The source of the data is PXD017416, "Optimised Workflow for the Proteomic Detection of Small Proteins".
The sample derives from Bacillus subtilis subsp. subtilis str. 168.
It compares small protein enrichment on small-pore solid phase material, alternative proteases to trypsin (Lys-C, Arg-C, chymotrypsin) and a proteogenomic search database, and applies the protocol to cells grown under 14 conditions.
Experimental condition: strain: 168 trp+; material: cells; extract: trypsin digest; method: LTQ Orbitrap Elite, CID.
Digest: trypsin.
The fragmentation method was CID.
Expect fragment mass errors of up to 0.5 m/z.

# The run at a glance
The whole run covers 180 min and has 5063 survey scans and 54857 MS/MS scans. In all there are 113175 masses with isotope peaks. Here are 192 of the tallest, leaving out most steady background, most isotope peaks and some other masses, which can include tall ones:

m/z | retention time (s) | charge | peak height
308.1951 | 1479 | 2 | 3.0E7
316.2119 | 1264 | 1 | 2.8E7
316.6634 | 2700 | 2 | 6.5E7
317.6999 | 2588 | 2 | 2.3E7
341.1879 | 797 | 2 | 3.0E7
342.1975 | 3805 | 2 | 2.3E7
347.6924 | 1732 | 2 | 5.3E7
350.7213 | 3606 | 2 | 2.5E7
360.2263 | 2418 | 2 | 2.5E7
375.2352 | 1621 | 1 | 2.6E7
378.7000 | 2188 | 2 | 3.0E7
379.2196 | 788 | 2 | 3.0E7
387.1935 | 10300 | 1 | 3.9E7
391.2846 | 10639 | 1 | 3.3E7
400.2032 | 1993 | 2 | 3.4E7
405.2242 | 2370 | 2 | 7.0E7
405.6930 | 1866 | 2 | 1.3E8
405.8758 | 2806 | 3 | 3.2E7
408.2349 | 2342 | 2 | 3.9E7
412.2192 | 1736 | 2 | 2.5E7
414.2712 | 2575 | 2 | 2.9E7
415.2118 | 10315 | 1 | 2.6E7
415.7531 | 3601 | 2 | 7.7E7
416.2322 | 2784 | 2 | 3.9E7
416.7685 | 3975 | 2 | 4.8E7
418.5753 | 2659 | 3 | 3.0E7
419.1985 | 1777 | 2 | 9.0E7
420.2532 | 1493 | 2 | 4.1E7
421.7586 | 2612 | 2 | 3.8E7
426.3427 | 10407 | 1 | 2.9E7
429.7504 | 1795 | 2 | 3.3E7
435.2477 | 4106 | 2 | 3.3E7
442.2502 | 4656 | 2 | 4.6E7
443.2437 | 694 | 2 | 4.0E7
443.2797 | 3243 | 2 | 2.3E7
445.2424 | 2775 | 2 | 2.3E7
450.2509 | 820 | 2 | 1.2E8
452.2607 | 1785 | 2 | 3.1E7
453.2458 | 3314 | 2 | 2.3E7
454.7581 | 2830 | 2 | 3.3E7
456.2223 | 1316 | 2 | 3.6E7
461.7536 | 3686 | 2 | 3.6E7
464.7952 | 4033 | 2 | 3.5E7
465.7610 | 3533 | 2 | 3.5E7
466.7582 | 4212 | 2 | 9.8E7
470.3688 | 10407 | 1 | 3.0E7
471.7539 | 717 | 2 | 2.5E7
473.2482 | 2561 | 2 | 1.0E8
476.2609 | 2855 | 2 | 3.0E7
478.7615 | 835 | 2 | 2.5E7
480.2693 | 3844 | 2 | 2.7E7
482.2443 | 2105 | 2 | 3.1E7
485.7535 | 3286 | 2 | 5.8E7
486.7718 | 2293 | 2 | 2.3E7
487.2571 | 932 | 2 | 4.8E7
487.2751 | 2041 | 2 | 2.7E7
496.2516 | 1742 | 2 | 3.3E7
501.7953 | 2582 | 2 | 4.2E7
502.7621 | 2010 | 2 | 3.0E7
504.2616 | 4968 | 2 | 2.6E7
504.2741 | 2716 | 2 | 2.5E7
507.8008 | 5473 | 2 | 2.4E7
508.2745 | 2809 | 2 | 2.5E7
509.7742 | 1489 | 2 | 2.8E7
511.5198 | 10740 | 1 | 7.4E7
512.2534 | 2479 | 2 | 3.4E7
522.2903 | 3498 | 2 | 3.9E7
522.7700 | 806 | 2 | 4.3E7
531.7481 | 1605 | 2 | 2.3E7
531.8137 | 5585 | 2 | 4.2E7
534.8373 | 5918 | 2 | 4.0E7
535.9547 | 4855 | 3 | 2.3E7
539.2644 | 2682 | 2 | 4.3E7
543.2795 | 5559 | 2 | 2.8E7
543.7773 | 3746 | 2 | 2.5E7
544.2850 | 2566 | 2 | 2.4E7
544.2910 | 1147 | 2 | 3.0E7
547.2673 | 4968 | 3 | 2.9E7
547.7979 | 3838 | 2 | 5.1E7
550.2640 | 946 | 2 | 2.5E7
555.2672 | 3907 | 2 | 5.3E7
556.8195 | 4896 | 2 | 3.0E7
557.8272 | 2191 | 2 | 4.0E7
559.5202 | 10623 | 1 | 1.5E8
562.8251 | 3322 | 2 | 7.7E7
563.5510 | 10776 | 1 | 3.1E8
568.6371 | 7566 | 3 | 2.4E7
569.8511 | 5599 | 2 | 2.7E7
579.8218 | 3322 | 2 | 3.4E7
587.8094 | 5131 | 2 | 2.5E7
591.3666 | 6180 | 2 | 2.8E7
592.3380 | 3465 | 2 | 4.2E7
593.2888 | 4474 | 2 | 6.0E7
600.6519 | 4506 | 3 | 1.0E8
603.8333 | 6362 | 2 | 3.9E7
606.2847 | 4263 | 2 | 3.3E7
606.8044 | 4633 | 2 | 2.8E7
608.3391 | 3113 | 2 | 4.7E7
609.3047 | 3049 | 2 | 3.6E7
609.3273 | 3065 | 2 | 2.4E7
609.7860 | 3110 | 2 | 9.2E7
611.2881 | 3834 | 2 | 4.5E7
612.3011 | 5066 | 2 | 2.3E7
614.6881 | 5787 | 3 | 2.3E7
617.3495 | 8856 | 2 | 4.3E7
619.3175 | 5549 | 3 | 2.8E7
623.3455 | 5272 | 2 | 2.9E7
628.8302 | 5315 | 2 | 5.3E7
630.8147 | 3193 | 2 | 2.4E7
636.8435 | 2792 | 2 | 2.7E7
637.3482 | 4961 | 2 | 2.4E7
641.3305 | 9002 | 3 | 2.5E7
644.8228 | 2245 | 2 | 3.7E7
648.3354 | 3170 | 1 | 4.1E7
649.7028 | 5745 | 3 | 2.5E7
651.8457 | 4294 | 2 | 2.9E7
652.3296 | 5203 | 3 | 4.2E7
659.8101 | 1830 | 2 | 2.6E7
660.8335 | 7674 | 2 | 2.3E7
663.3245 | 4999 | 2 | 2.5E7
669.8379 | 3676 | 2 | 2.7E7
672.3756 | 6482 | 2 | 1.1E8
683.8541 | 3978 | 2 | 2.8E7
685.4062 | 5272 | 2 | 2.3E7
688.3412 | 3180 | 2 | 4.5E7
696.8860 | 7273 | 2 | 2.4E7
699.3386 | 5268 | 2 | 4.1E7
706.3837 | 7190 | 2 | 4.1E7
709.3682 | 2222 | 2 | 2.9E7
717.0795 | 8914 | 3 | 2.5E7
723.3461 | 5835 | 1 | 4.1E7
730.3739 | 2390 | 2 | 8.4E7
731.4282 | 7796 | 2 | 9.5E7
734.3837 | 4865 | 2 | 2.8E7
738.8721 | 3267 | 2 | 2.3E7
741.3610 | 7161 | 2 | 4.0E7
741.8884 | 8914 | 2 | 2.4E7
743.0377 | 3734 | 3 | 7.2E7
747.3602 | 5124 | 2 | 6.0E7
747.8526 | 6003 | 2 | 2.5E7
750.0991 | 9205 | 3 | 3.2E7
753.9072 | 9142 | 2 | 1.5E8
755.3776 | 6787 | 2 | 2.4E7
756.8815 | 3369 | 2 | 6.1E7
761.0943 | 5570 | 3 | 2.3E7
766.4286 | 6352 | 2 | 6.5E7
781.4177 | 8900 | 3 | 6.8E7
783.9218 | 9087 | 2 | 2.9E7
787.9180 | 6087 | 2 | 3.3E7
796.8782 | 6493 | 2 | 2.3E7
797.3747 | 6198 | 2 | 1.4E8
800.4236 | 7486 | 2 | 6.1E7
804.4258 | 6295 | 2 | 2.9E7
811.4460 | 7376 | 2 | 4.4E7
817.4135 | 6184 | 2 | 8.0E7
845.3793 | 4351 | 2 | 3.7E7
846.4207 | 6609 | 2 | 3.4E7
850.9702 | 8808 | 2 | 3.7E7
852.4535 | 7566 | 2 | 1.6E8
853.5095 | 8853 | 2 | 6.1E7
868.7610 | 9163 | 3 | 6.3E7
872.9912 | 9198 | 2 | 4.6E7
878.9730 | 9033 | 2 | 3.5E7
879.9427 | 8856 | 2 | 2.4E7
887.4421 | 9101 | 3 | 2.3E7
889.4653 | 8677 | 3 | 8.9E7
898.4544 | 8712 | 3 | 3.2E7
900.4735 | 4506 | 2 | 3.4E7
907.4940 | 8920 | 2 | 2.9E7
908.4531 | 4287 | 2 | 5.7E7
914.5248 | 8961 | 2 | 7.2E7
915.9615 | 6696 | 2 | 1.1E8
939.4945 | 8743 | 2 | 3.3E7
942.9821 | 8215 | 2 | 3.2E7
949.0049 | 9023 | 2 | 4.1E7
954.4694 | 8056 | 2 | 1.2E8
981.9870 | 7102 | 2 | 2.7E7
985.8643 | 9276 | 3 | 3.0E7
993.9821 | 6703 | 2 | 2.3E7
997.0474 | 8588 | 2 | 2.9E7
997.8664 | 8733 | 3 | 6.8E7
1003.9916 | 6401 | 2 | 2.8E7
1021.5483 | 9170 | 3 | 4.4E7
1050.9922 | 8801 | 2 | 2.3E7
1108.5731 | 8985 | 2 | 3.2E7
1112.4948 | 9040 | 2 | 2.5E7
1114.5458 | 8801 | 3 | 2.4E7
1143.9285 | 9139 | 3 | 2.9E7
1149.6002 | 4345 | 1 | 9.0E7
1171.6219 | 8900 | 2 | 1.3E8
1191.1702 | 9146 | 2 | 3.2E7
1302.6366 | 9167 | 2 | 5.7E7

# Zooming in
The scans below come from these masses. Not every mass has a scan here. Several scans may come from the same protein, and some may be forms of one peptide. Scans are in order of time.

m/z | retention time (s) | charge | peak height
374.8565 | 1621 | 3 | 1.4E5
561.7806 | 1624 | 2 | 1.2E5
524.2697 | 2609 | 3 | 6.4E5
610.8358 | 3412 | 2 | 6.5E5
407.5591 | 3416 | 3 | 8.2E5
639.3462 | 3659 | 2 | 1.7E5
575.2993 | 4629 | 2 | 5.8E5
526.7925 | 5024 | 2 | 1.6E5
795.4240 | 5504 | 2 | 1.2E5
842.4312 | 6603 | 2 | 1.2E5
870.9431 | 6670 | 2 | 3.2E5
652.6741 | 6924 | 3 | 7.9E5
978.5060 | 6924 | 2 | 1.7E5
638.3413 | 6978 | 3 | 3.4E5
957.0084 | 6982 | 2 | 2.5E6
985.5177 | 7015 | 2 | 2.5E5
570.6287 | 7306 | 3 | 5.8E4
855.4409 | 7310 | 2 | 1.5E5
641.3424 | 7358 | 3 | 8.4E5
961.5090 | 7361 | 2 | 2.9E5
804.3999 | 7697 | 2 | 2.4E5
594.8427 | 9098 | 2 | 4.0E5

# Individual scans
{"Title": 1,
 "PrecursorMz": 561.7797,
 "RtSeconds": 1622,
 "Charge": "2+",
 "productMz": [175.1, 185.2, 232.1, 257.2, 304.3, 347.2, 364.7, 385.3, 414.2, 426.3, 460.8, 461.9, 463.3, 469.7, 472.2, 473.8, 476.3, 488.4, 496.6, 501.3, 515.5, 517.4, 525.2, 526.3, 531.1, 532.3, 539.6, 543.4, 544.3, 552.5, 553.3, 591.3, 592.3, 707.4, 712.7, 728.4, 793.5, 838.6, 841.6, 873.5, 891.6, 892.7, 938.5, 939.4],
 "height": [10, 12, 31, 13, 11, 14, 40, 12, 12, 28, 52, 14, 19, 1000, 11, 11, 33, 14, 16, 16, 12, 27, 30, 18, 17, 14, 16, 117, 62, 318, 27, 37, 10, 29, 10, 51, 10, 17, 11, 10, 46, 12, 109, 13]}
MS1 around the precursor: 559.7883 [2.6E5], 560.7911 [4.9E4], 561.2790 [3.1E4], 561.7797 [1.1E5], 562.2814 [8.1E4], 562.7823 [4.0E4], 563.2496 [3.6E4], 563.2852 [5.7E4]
Candidate: AIPLHDEN(deam)GR (0.99)
Peak identities: 469.7 y(8)^2 | 552.5 prec-H2O^2 | 938.5 y(8) | 460.8 y(8)-H2O^2 | 728.4 y(6) | 891.6 b(8) | 364.7 y(6)^2 | 591.3 y(5) | 476.3 y(4) | 232.1 y(2) | 517.4 y(9)-H2O^2 | 939.4 y(8)+i | 892.7 b(8)+i | 592.3 y(5)+i

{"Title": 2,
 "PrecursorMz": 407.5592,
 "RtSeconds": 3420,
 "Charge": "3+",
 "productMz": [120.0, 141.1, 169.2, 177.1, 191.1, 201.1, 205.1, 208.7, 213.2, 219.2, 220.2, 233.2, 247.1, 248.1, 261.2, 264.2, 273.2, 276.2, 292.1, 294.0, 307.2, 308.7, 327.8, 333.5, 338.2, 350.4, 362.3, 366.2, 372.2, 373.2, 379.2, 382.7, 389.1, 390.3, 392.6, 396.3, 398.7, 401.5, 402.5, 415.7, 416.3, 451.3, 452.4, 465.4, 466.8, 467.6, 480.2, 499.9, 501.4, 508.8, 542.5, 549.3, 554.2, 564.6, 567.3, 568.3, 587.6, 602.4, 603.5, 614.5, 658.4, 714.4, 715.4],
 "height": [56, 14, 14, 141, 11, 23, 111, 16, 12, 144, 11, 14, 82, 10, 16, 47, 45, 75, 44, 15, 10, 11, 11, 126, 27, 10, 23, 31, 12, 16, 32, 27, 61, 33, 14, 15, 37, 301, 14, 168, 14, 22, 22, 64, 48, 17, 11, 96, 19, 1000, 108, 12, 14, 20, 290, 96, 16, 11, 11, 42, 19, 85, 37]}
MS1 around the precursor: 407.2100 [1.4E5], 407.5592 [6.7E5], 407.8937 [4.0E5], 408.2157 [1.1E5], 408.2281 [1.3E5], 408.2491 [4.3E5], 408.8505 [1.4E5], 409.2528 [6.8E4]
Candidate: GFSVVADEIRK (0.99)
Peak identities: 508.8 y(9)^2 | 401.5 prec-H2O^3 | 415.7 y(7)^2 | 177.1 a(2) | 205.1 b(2) | 499.9 y(9)-H2O^2 | 714.4 y(6)-NH3 | 465.4 y(8)^2 | 120.0 immonium F | 264.2 a(3) | 292.1 b(3) | 715.4 y(6)-NH3+i | 366.2 y(6)^2

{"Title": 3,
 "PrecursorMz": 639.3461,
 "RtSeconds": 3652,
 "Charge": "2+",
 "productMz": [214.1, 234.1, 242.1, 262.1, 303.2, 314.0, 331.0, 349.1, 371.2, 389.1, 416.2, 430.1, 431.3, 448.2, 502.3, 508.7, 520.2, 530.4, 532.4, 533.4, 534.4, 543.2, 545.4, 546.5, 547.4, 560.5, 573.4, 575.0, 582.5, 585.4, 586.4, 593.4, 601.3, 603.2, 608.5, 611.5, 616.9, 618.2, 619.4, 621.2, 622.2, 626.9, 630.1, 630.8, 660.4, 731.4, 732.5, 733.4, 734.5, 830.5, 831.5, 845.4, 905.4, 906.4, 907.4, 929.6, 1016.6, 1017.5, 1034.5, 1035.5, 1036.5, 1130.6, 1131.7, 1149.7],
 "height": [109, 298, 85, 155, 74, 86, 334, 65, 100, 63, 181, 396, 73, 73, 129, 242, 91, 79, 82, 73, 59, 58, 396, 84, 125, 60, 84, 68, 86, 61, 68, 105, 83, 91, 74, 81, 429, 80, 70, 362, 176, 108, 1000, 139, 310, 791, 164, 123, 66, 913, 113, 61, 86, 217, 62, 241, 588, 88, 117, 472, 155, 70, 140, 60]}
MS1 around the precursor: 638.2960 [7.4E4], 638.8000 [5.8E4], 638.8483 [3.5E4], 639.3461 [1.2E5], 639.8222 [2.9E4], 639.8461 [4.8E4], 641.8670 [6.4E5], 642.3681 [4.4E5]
Candidate: (cam)-GFSVVADEIRK (0.80)
Peak identities: 630.1 prec-H2O^2 | 830.5 y(7) | 731.4 y(6) | 1016.6 y(9) | 545.4 y(4) | 331.0 y(5)^2 or b(3)-H2O | 660.4 y(5) | 234.1 a(2) | 929.6 y(8) | 732.5 y(6)+i | 262.1 b(2) | 1131.7 b(10) | 547.4 b(5) | 831.5 y(7)+i | 1017.5 y(9)+i | 582.5 y(10)^2 | 546.5 y(4)+i | 573.4 y(10)-H2O^2 | 618.2 b(6) | 303.2 y(2) | 448.2 b(4) | 349.1 b(3) | 845.4 b(8)-NH3

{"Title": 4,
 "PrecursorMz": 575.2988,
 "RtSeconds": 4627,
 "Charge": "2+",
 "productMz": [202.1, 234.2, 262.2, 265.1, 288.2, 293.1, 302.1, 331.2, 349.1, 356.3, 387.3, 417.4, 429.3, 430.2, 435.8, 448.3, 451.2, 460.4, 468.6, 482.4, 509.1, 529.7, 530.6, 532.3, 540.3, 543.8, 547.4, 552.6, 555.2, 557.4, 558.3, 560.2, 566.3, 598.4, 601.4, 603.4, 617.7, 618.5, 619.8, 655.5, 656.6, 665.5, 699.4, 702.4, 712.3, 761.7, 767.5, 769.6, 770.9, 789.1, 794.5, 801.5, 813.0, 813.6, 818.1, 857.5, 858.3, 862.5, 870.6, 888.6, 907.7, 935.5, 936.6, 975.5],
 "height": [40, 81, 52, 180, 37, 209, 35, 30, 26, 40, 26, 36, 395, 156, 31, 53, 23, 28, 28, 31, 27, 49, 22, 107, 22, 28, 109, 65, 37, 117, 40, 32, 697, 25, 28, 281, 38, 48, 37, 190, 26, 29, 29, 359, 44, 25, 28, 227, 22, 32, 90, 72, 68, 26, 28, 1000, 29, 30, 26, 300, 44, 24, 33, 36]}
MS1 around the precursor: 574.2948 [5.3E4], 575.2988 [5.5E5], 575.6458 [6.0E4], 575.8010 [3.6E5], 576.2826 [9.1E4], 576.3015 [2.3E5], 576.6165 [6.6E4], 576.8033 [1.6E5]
Candidate: (cam)-GFSVVADEIR (0.60)
Peak identities: 566.3 prec-H2O^2 | 702.4 y(6) | 888.6 y(8) | 603.4 y(5) | 547.4 b(5) | 532.3 y(4) | 234.2 a(2) | 801.5 y(7) | 448.3 b(4) | 262.2 b(2) | 618.5 b(6) | 288.2 y(2) | 975.5 b(9) | 417.4 y(3) | 862.5 b(8) | 331.2 b(3)-H2O | 870.6 y(8)-H2O | 349.1 b(3)

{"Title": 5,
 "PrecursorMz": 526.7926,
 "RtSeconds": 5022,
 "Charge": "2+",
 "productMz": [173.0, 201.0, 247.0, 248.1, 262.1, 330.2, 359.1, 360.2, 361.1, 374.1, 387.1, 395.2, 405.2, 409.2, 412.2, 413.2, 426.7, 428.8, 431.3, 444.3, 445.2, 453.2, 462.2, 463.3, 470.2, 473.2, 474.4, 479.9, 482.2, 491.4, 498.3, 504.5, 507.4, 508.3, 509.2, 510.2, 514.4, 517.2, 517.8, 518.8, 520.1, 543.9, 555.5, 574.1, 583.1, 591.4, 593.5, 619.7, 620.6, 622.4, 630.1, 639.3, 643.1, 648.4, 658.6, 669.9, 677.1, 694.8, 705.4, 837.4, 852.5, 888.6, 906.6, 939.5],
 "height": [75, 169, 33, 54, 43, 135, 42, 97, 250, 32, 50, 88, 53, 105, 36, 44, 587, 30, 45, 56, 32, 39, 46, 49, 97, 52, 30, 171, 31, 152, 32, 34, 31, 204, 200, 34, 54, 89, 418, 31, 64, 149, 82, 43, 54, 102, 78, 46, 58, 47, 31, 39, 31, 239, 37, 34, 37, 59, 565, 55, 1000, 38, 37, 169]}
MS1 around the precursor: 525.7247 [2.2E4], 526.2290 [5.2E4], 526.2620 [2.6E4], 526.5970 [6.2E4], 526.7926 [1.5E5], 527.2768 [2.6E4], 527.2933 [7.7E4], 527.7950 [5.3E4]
Candidate: LSFGGPVTFK (0.99)
Peak identities: 852.5 y(8) | 426.7 y(8)^2 | 705.4 y(7) | 517.8 prec-H2O^2 | 648.4 y(6) | 201.0 b(2) | 939.5 y(9) | 330.2 b(3)-H2O | 591.4 y(5) | 470.2 y(9)^2 | 395.2 y(3) | 173.0 a(2) | 405.2 b(4) | 462.2 b(5)

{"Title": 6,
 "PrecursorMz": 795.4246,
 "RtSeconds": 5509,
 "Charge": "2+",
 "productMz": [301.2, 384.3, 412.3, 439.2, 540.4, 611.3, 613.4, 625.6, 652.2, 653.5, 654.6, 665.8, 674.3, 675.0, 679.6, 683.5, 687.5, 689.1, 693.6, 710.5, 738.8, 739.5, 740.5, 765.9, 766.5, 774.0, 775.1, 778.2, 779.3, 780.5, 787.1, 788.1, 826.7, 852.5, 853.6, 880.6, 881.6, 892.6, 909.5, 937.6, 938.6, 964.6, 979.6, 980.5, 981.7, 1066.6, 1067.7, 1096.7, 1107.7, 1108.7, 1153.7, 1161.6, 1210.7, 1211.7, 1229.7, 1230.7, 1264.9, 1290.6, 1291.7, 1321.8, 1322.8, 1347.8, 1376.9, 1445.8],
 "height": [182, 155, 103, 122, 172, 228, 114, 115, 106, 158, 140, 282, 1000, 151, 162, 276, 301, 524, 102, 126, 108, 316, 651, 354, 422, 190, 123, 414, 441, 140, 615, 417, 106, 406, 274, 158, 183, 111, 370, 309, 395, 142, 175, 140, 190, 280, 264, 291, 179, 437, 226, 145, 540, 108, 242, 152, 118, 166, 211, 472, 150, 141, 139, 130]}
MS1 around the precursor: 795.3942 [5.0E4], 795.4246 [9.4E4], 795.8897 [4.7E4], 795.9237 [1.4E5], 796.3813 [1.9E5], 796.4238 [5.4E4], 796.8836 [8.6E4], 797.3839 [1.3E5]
Candidate: (cam)-VIGGVGLGTSLEESSK (0.30)
Peak identities: 779.3 y(7) | 937.6 y(9) | 1107.7 y(11) | 540.4 b(6) | 880.6 y(8) or b(10)-H2O | 653.5 b(7) | 384.3 b(4) | 710.5 b(8)

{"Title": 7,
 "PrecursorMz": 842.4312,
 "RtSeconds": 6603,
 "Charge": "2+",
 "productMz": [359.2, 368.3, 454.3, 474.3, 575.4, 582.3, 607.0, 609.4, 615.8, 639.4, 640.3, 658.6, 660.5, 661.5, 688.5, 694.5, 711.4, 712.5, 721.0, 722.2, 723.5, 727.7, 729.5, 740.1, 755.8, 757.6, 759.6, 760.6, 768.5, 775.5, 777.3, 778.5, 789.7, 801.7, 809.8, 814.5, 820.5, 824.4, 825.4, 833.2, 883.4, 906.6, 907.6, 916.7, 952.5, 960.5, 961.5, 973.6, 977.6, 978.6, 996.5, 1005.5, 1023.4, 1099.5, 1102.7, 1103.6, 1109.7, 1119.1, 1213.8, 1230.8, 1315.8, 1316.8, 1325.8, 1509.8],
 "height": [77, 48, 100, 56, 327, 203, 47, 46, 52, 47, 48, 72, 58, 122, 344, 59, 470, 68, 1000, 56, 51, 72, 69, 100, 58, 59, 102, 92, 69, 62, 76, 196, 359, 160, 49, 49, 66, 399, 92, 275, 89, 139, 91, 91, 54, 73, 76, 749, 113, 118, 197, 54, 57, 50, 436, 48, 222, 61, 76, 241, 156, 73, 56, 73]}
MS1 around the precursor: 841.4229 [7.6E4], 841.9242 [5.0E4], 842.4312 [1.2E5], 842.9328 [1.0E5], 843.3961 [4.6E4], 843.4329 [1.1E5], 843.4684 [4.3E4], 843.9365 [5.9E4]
Candidate: AGDPLQEGDIITDAIR (0.99)
Peak identities: 721.0 y(13)^2 | 973.6 y(9) | 711.4 b(7) | 1102.7 y(10) | 688.5 y(6) | 575.4 y(5) | 1230.8 y(11) | 1109.7 b(11) | 582.3 b(6) | 996.5 b(10) | 778.5 y(14)^2 | 801.7 y(7) | 978.6 b(10)-H2O | 454.3 b(5) | 916.7 y(8) | 883.4 b(9) | 359.2 y(3) | 1213.8 y(11)-NH3 | 1509.8 b(15) | 768.5 b(8) | 712.5 b(7)+i | 694.5 b(7)-NH3 | 474.3 y(4) | 1103.6 y(10)+i

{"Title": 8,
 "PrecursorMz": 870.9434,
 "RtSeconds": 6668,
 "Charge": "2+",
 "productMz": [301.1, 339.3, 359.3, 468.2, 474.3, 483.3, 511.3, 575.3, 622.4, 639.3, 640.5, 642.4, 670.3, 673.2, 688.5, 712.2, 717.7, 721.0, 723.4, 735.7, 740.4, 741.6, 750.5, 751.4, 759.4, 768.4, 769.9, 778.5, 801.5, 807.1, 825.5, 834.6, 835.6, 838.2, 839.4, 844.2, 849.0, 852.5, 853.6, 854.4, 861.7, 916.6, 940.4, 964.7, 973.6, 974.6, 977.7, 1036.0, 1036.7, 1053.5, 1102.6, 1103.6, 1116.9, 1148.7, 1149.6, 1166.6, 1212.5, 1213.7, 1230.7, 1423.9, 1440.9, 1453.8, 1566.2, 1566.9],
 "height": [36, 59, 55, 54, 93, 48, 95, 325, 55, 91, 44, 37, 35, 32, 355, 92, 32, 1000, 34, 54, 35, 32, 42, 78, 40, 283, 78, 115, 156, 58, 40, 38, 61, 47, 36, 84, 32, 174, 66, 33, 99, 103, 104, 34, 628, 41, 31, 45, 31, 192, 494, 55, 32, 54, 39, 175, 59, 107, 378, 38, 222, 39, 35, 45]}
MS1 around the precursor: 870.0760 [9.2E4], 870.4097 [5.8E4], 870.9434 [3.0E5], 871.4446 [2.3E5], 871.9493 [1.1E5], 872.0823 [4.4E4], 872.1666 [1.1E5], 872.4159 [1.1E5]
Against scan 7, this peptide measures about 57.02 Da heavier. Recurring here: scan 7's y(6), y(7), y(8), y(9), y(10), y(11), y(13)^2 and y(14)^2. Moved by the same mass: that scan's b(5) to 511.3, b(6) to 639.3, b(7) to 768.4, b(8) to 825.5, b(9) to 940.4.
Candidate: (cam)-AGDPLQEGDIITDAIR (0.60) / AGD(cam)PLQEGDIITDAIR (0.05)
The site of the modification is ambiguous.
Peak identities, assuming the first: 721.0 y(13)^2 | 973.6 y(9) | 1102.6 y(10) | 1230.7 y(11) | 688.5 y(6) | 575.3 y(5) | 768.4 b(7) | 1440.9 y(13) | 1053.5 b(10) | 1166.6 b(11) | 801.5 y(7) | 778.5 y(14)^2 | 1213.7 y(11)-NH3 | 940.4 b(9) | 916.6 y(8) | 861.7 prec-H2O^2 | 511.3 b(5) | 474.3 y(4) | 639.3 b(6) | 751.4 b(7)-NH3 | 807.1 y(15)^2 | 622.4 b(6)-NH3 | 359.3 y(3) | 1103.6 y(10)+i | 1148.7 b(11)-H2O | 483.3 a(5) | 1566.9 b(15) | 640.5 b(6)+i | 750.5 b(7)-H2O | 974.6 y(9)+i | 825.5 b(8) | 1453.8 b(14) | 301.1 b(3) | 740.4 a(7)

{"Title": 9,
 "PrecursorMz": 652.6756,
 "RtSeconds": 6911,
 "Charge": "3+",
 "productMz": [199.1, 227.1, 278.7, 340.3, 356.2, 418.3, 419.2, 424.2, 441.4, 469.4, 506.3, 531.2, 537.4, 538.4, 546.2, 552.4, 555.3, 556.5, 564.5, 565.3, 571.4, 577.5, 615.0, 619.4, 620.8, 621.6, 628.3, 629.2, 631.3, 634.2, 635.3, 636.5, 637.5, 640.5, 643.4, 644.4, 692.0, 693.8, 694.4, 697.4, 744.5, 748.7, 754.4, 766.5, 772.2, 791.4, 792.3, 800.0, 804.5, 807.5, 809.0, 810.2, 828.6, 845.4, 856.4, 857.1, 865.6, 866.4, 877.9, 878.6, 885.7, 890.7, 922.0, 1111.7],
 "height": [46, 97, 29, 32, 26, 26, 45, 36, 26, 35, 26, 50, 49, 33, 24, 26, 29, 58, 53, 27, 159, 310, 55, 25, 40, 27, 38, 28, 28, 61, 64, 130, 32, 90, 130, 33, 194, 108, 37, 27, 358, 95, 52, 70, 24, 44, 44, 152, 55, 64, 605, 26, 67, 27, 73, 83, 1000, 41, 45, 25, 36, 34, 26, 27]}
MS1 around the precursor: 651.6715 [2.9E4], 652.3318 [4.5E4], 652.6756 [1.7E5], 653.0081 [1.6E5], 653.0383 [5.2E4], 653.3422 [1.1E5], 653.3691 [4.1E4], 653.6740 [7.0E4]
Candidate: LLIETDC(cam)PFLTPHPFR (0.99)
Peak identities: 865.6 y(14)^2 | 809.0 y(13)^2 | 744.5 y(12)^2 | 577.5 y(14)^3 | 692.0 b(12)-H2O^2 | 571.4 y(14)-H2O^3 | 800.0 y(13)-H2O^2 | 636.5 y(10)^2 | 643.4 b(11)-H2O^2 | 693.8 y(11)^2 | 227.1 b(2) | 635.3 y(5)-H2O | 754.4 y(6) | 199.1 a(2) | 419.2 y(3) | 469.4 b(4) | 340.3 b(3) | 1111.7 y(9) | 845.4 b(7) | 922.0 y(15)^2 | 552.4 b(5)-H2O

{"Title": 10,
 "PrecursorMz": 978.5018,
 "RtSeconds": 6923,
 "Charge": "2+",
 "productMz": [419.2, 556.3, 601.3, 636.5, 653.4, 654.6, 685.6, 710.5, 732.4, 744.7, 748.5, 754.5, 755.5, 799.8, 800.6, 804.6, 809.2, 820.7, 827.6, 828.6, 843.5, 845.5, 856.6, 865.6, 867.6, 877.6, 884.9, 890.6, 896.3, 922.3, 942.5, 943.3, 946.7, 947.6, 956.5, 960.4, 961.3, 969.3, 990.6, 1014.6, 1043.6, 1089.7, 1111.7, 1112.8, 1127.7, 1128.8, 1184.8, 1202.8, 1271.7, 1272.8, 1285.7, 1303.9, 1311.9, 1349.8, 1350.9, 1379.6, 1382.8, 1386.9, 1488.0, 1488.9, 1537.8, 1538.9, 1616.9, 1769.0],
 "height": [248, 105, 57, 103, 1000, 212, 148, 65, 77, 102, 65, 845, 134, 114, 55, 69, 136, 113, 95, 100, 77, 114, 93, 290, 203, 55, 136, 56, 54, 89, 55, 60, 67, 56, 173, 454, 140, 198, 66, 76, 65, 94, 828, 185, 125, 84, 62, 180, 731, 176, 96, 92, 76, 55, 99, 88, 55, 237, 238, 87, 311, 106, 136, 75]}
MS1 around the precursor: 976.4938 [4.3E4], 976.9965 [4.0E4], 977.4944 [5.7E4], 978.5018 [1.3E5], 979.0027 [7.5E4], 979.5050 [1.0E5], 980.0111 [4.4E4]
Same neutral mass as scan 9, at another charge and at about the same time. Recurring here: scan 9's b(7), y(3), y(6), y(9), y(12)^2, y(14)^2 and y(15)^2.
Candidate: LLIETDC(cam)PFLTPHPFR (0.99)
Peak identities: 653.4 y(5) | 754.5 y(6) | 1111.7 y(9) | 1271.7 y(10) | 1537.8 b(13) | 865.6 y(14)^2 | 419.2 y(3) | 1488.0 y(12) | 1386.9 y(11) | 654.6 y(5)+i | 867.6 y(7) | 1112.8 y(9)+i | 1202.8 b(10) | 1272.8 y(10)+i | 685.6 b(6) | 809.2 y(13)^2 or b(14)-H2O^2 | 1616.9 y(13) | 755.5 y(6)+i | 845.5 b(7) | 1538.9 b(13)+i | 556.3 y(4) | 636.5 y(10)^2 or y(5)-NH3 | 744.7 y(12)^2 | 1285.7 b(11)-H2O | 827.6 b(7)-H2O | 1089.7 b(9) | 856.6 y(14)-H2O^2 | 1303.9 b(11) | 922.3 y(15)^2 | 1488.9 y(12)+i | 1014.6 y(8) | 1184.8 b(10)-H2O | 1382.8 b(12)-H2O | 942.5 b(8)

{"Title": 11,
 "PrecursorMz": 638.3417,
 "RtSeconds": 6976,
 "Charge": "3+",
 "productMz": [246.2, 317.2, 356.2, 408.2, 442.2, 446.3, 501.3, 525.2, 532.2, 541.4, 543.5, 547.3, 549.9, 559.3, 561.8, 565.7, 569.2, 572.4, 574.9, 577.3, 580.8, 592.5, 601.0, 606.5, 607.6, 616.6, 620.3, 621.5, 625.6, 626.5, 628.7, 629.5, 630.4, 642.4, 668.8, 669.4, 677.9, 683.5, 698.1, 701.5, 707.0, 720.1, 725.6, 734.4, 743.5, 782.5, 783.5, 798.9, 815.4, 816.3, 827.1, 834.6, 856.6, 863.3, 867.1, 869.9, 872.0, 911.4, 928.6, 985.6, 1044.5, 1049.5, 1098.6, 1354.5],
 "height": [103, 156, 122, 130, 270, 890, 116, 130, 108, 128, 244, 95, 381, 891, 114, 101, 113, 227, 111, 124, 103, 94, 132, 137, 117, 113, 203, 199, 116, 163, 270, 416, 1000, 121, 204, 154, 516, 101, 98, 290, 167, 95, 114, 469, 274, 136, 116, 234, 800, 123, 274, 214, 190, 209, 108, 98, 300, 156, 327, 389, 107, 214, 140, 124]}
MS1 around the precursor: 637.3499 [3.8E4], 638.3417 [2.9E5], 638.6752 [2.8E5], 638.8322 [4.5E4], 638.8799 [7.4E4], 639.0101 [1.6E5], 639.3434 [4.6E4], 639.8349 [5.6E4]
Candidate: GISDQSNLLGLNAAIEAAR (0.99)
Peak identities: 630.4 y(6) | 559.3 y(5) | 446.3 y(4) | 815.4 b(8) or y(8) | 677.9 b(14)^2 | 734.4 b(15)^2 | 985.6 y(10) or b(10) | 549.9 y(11)^2 or b(11)^2 | 872.0 y(17)^2 | 701.5 y(7) | 798.9 b(16)^2 | 834.6 b(17)^2 | 707.0 y(14)^2 | 317.2 y(3) | 1098.6 b(11) or y(11) | 606.5 y(12)^2 | 408.2 y(8)^2 or b(8)^2 | 642.4 b(13)^2 | 501.3 b(5) | 725.6 b(15)-H2O^2 | 246.2 y(2) | 683.5 y(7)-H2O | 698.1 y(14)-H2O^2

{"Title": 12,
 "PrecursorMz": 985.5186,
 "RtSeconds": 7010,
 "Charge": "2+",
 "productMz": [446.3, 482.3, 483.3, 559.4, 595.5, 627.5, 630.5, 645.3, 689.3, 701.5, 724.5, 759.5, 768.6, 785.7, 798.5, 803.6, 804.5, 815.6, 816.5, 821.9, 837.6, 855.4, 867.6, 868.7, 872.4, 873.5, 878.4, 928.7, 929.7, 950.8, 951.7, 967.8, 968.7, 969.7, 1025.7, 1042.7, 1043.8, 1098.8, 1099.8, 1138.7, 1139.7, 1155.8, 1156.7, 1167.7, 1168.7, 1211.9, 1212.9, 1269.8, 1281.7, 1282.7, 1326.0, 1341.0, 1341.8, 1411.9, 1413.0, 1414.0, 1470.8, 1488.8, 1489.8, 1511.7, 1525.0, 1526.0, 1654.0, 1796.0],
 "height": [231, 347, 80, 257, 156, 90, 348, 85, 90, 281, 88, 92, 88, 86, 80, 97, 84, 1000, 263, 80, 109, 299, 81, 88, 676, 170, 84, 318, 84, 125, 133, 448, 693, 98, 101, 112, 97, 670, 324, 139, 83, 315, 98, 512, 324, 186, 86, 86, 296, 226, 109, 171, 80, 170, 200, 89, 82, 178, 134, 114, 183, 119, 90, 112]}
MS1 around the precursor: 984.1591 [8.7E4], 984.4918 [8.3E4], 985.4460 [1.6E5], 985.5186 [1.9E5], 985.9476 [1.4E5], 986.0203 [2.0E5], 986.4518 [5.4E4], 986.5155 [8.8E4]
Compared with scan 11, the neutral mass is about 57.02 Da heavier. Shared peaks include that scan's y(4), y(5), y(6) and y(7).
Candidate: (cam)-GISDQSNLLGLNAAIEAAR (0.70)
Peak identities: 815.6 y(8) | 968.7 y(10)-NH3 or b(9)-NH3 | 872.4 y(17)^2 or b(8) | 1098.8 y(11) | 630.5 y(6) | 1099.8 y(11)+i | 928.7 y(9) | 1155.8 b(11) | 701.5 y(7) | 816.5 y(8)+i | 559.4 y(5) | 446.3 y(4) | 1413.0 y(14) | 1211.9 y(12) | 1525.0 b(15) | 1341.0 b(13) | 1411.9 b(14) | 1138.7 b(11)-NH3 | 1526.0 b(15)+i | 1042.7 b(10) | 1796.0 b(18) | 1326.0 y(13) | 1025.7 b(10)-NH3 | 1156.7 b(11)+i | 759.5 b(7) | 627.5 b(6)-H2O | 1654.0 b(16) | 1414.0 y(14)+i | 1269.8 b(12) | 1212.9 y(12)+i | 645.3 b(6) | 929.7 y(9)+i | 1139.7 b(11)-NH3+i | 798.5 y(8)-NH3 | 1341.8 b(13)+i

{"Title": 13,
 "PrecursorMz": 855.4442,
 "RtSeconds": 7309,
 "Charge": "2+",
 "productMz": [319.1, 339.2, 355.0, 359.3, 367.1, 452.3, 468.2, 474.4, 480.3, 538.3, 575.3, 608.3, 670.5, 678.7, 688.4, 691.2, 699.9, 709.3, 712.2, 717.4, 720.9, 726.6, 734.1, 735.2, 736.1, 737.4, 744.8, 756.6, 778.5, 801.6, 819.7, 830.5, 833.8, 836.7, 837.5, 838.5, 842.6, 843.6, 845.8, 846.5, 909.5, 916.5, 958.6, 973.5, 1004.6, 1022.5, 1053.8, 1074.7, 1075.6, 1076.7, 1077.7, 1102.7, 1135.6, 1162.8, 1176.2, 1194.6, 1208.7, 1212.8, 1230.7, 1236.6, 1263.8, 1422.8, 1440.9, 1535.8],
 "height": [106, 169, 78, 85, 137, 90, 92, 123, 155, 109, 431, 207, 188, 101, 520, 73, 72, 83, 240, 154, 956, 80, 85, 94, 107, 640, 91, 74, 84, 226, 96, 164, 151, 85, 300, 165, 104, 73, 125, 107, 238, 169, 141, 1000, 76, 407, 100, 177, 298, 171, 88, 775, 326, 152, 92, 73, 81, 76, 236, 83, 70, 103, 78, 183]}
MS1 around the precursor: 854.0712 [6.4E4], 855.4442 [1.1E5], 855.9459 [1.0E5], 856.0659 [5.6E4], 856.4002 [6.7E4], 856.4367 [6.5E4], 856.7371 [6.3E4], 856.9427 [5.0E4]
Relative to scan 7, this peptide measures about 26.03 Da heavier. The peaks in common include scan 7's y(6), y(7), y(8), y(9), y(10), y(11), y(13)^2 and y(14)^2. Shifted by that mass: that scan's b(5) to 480.3, b(6) to 608.3, b(7) to 737.4, b(9) to 909.5, b(10) to 1022.5.
Candidate: (+26)-AGDPLQEGDIITDAIR (0.90)
Peak identities: 973.5 y(9) | 720.9 y(13)^2 | 1102.7 y(10) | 737.4 b(7) | 688.4 y(6) | 575.3 y(5) | 1022.5 b(10) | 1135.6 b(11) | 909.5 b(9) | 1230.7 y(11) | 801.6 y(7) | 608.3 b(6) | 670.5 y(6)-H2O | 1535.8 b(15) | 339.2 a(4) | 916.5 y(8) | 480.3 b(5) | 474.4 y(4) | 846.5 prec-H2O^2 | 1422.8 b(14) | 452.3 a(5) | 359.3 y(3) | 778.5 y(14)^2 | 709.3 a(7) | 1236.6 b(12) | 1208.7 a(12) | 1440.9 y(13) | 1004.6 b(10)-H2O | 1212.8 y(11)-H2O

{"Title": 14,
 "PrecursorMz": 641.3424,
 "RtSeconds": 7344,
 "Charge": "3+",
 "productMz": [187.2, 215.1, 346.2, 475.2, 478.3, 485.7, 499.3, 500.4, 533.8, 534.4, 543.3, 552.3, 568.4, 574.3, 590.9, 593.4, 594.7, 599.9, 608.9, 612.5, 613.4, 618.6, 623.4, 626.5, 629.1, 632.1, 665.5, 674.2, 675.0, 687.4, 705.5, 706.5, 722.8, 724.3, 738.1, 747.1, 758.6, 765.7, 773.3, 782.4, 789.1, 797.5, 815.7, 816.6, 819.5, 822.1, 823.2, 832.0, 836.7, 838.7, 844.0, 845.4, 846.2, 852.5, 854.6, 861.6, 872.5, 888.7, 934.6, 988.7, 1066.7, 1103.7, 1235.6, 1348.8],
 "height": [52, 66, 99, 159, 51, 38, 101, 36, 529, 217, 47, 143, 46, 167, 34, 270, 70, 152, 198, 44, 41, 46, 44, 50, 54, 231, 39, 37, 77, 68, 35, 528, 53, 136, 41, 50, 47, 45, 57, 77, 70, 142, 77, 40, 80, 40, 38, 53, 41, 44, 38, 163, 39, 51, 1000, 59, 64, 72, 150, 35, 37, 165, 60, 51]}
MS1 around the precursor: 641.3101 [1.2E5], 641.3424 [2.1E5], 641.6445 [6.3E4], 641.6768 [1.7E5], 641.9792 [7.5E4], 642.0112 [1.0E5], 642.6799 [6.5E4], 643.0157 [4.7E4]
Candidate: TINTEKETADILDAFIK (0.99)
Peak identities: 854.6 y(15)^2 | 706.5 y(6) | 593.4 y(5) | 608.9 b(11)^2 | 1103.7 b(10) | 845.4 y(15)-H2O^2 | 599.9 b(11)-H2O^2 | 934.6 y(8) | 552.3 b(10)^2 | 797.5 y(14)^2 | 819.5 y(7) | 888.7 b(16)^2 | 687.4 b(6) | 215.1 b(2) | 1235.6 y(11) | 832.0 b(15)^2 | 722.8 b(13)^2 | 187.2 a(2) | 478.3 y(4) | 747.1 y(13)^2 | 758.6 b(14)^2 | 543.3 b(10)-H2O^2 | 618.6 y(11)^2 | 665.5 b(12)^2 | 988.7 b(9)

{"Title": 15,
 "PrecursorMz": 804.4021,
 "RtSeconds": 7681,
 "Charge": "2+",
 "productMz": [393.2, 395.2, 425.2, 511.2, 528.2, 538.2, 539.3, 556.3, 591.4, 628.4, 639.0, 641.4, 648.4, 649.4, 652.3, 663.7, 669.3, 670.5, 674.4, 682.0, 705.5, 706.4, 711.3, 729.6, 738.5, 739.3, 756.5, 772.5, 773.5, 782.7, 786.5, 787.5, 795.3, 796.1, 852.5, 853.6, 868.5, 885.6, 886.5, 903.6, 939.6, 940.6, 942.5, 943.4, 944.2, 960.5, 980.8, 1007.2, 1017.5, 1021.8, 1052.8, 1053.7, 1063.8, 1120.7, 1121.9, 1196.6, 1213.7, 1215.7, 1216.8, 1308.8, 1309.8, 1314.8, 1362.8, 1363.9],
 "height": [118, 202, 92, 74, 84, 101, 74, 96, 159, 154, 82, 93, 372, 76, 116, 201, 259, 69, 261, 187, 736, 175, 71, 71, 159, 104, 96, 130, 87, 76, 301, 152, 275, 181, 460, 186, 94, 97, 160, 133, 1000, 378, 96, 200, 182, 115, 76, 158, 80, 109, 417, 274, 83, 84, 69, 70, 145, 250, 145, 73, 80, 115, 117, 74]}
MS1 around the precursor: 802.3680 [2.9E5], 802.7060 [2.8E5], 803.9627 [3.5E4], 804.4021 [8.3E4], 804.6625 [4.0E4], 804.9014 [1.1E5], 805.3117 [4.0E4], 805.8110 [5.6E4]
Relative to scan 5, the neutral mass is about 555.22 Da heavier. Recurring here: scan 5's y(3), y(5), y(6), y(7), y(8) and y(9). Moved by the same mass: that scan's b(2) to 756.5 (b(6) here), b(4) to 960.5 (b(8) here), b(5) to 1017.5 (b(9) here).
Candidate: MNFYLSFGGPVTFK (0.99)
Peak identities: 939.6 y(9) | 705.5 y(7) | 852.5 y(8) | 1052.8 y(10) | 940.6 y(9)+i | 648.4 y(6) | 1053.7 y(10)+i | 669.3 b(5) | 1215.7 y(11) | 395.2 y(3) | 943.4 b(8)-NH3 | 682.0 y(12)^2 | 853.6 y(8)+i | 706.4 y(7)+i | 886.5 b(7)-NH3 | 591.4 y(5) | 1213.7 b(11) | 1216.8 y(11)+i | 903.6 b(7) | 393.2 b(3) | 1362.8 y(12) | 652.3 b(5)-NH3 | 1314.8 b(12) | 960.5 b(8) | 538.2 b(4)-H2O | 885.6 b(7)-H2O | 942.5 b(8)-H2O | 756.5 b(6) | 556.3 b(4) | 641.4 a(5) | 528.2 a(4) | 1017.5 b(9) | 649.4 y(6)+i | 1363.9 y(12)+i | 1196.6 b(11)-NH3 | 670.5 b(5)+i

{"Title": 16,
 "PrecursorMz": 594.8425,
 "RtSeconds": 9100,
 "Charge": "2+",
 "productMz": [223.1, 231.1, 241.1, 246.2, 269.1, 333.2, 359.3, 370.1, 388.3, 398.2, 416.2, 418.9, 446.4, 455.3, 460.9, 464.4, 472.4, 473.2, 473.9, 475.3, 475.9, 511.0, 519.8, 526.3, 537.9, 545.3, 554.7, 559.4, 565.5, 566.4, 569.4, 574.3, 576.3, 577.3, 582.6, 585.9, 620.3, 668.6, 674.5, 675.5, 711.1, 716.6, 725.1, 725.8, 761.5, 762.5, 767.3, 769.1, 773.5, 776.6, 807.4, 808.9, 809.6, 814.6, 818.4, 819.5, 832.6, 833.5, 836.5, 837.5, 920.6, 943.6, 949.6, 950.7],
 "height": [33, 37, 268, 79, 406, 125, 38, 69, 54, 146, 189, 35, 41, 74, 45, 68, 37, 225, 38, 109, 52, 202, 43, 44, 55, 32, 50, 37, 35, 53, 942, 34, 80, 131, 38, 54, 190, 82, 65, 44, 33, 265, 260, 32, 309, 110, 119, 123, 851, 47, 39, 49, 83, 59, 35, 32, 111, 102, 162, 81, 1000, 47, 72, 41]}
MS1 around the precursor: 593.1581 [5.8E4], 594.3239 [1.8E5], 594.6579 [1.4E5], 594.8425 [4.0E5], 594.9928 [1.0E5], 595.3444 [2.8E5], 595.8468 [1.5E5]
Candidate: (+26)-ELFGFPLIAR (0.80)
Peak identities: 920.6 y(8) | 569.4 y(5) | 773.5 y(7) | 269.1 b(2) | 241.1 a(2) | 716.6 y(6) | 473.2 b(4) | 620.3 b(5) | 416.2 b(3) | 398.2 b(3)-H2O | 246.2 y(2) | 585.9 prec-H2O^2 | 388.3 a(3) | 943.6 b(8) | 359.3 y(3) | 472.4 y(4)

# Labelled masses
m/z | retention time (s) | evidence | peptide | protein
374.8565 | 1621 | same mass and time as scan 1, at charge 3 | AIPLHDEN(deam)GR | yfmS
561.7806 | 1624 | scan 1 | AIPLHDEN(deam)GR | yfmS
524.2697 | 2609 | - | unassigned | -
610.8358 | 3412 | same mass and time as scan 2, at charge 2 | GFSVVADEIRK | yfmS
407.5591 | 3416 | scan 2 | GFSVVADEIRK | yfmS
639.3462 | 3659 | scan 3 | (cam)-GFSVVADEIRK (uncertain) | yfmS, if the peptide is right
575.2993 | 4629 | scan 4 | (cam)-GFSVVADEIR (uncertain) | yfmS, if the peptide is right
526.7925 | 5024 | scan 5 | LSFGGPVTFK | yabD
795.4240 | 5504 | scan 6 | (cam)-VIGGVGLGTSLEESSK (only a guess) | yfmS, if the peptide is right
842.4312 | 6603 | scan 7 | AGDPLQEGDIITDAIR | yfmS
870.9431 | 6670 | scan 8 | (cam)-AGDPLQEGDIITDAIR (uncertain) | yfmS, if the peptide is right
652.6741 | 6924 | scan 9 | LLIETDC(cam)PFLTPHPFR | yabD
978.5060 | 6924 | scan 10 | LLIETDC(cam)PFLTPHPFR | yabD
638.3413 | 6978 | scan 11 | GISDQSNLLGLNAAIEAAR | yfmS
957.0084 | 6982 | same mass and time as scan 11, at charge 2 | GISDQSNLLGLNAAIEAAR | yfmS
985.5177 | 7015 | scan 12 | (cam)-GISDQSNLLGLNAAIEAAR (uncertain) | yfmS, if the peptide is right
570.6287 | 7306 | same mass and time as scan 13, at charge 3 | (+26)-AGDPLQEGDIITDAIR | yfmS
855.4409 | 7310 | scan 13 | (+26)-AGDPLQEGDIITDAIR | yfmS
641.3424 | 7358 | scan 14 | TINTEKETADILDAFIK | yfmS
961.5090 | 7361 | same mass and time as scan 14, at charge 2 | TINTEKETADILDAFIK | yfmS
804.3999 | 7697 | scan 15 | MNFYLSFGGPVTFK | yabD
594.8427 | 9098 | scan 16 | (+26)-ELFGFPLIAR (uncertain) | yfmS, if the peptide is right

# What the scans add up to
- Scans 1, 2, 7, 11, 13 and 14: 5 peptides of Putative sensory transducer protein YfmS (yfmS, O06477). These scans cover residues 4-20, 58-73, 95-104, 179-197 and 204-214 of its 286 residues. Scans 3, 4, 6, 8, 12 and 16 may belong here too.
- Scans 5, 9, 10 and 15: 3 peptides of Uncharacterized metal-dependent hydrolase YabD (yabD, P37545). These scans cover residues 168-181 and 198-213 of its 255 residues.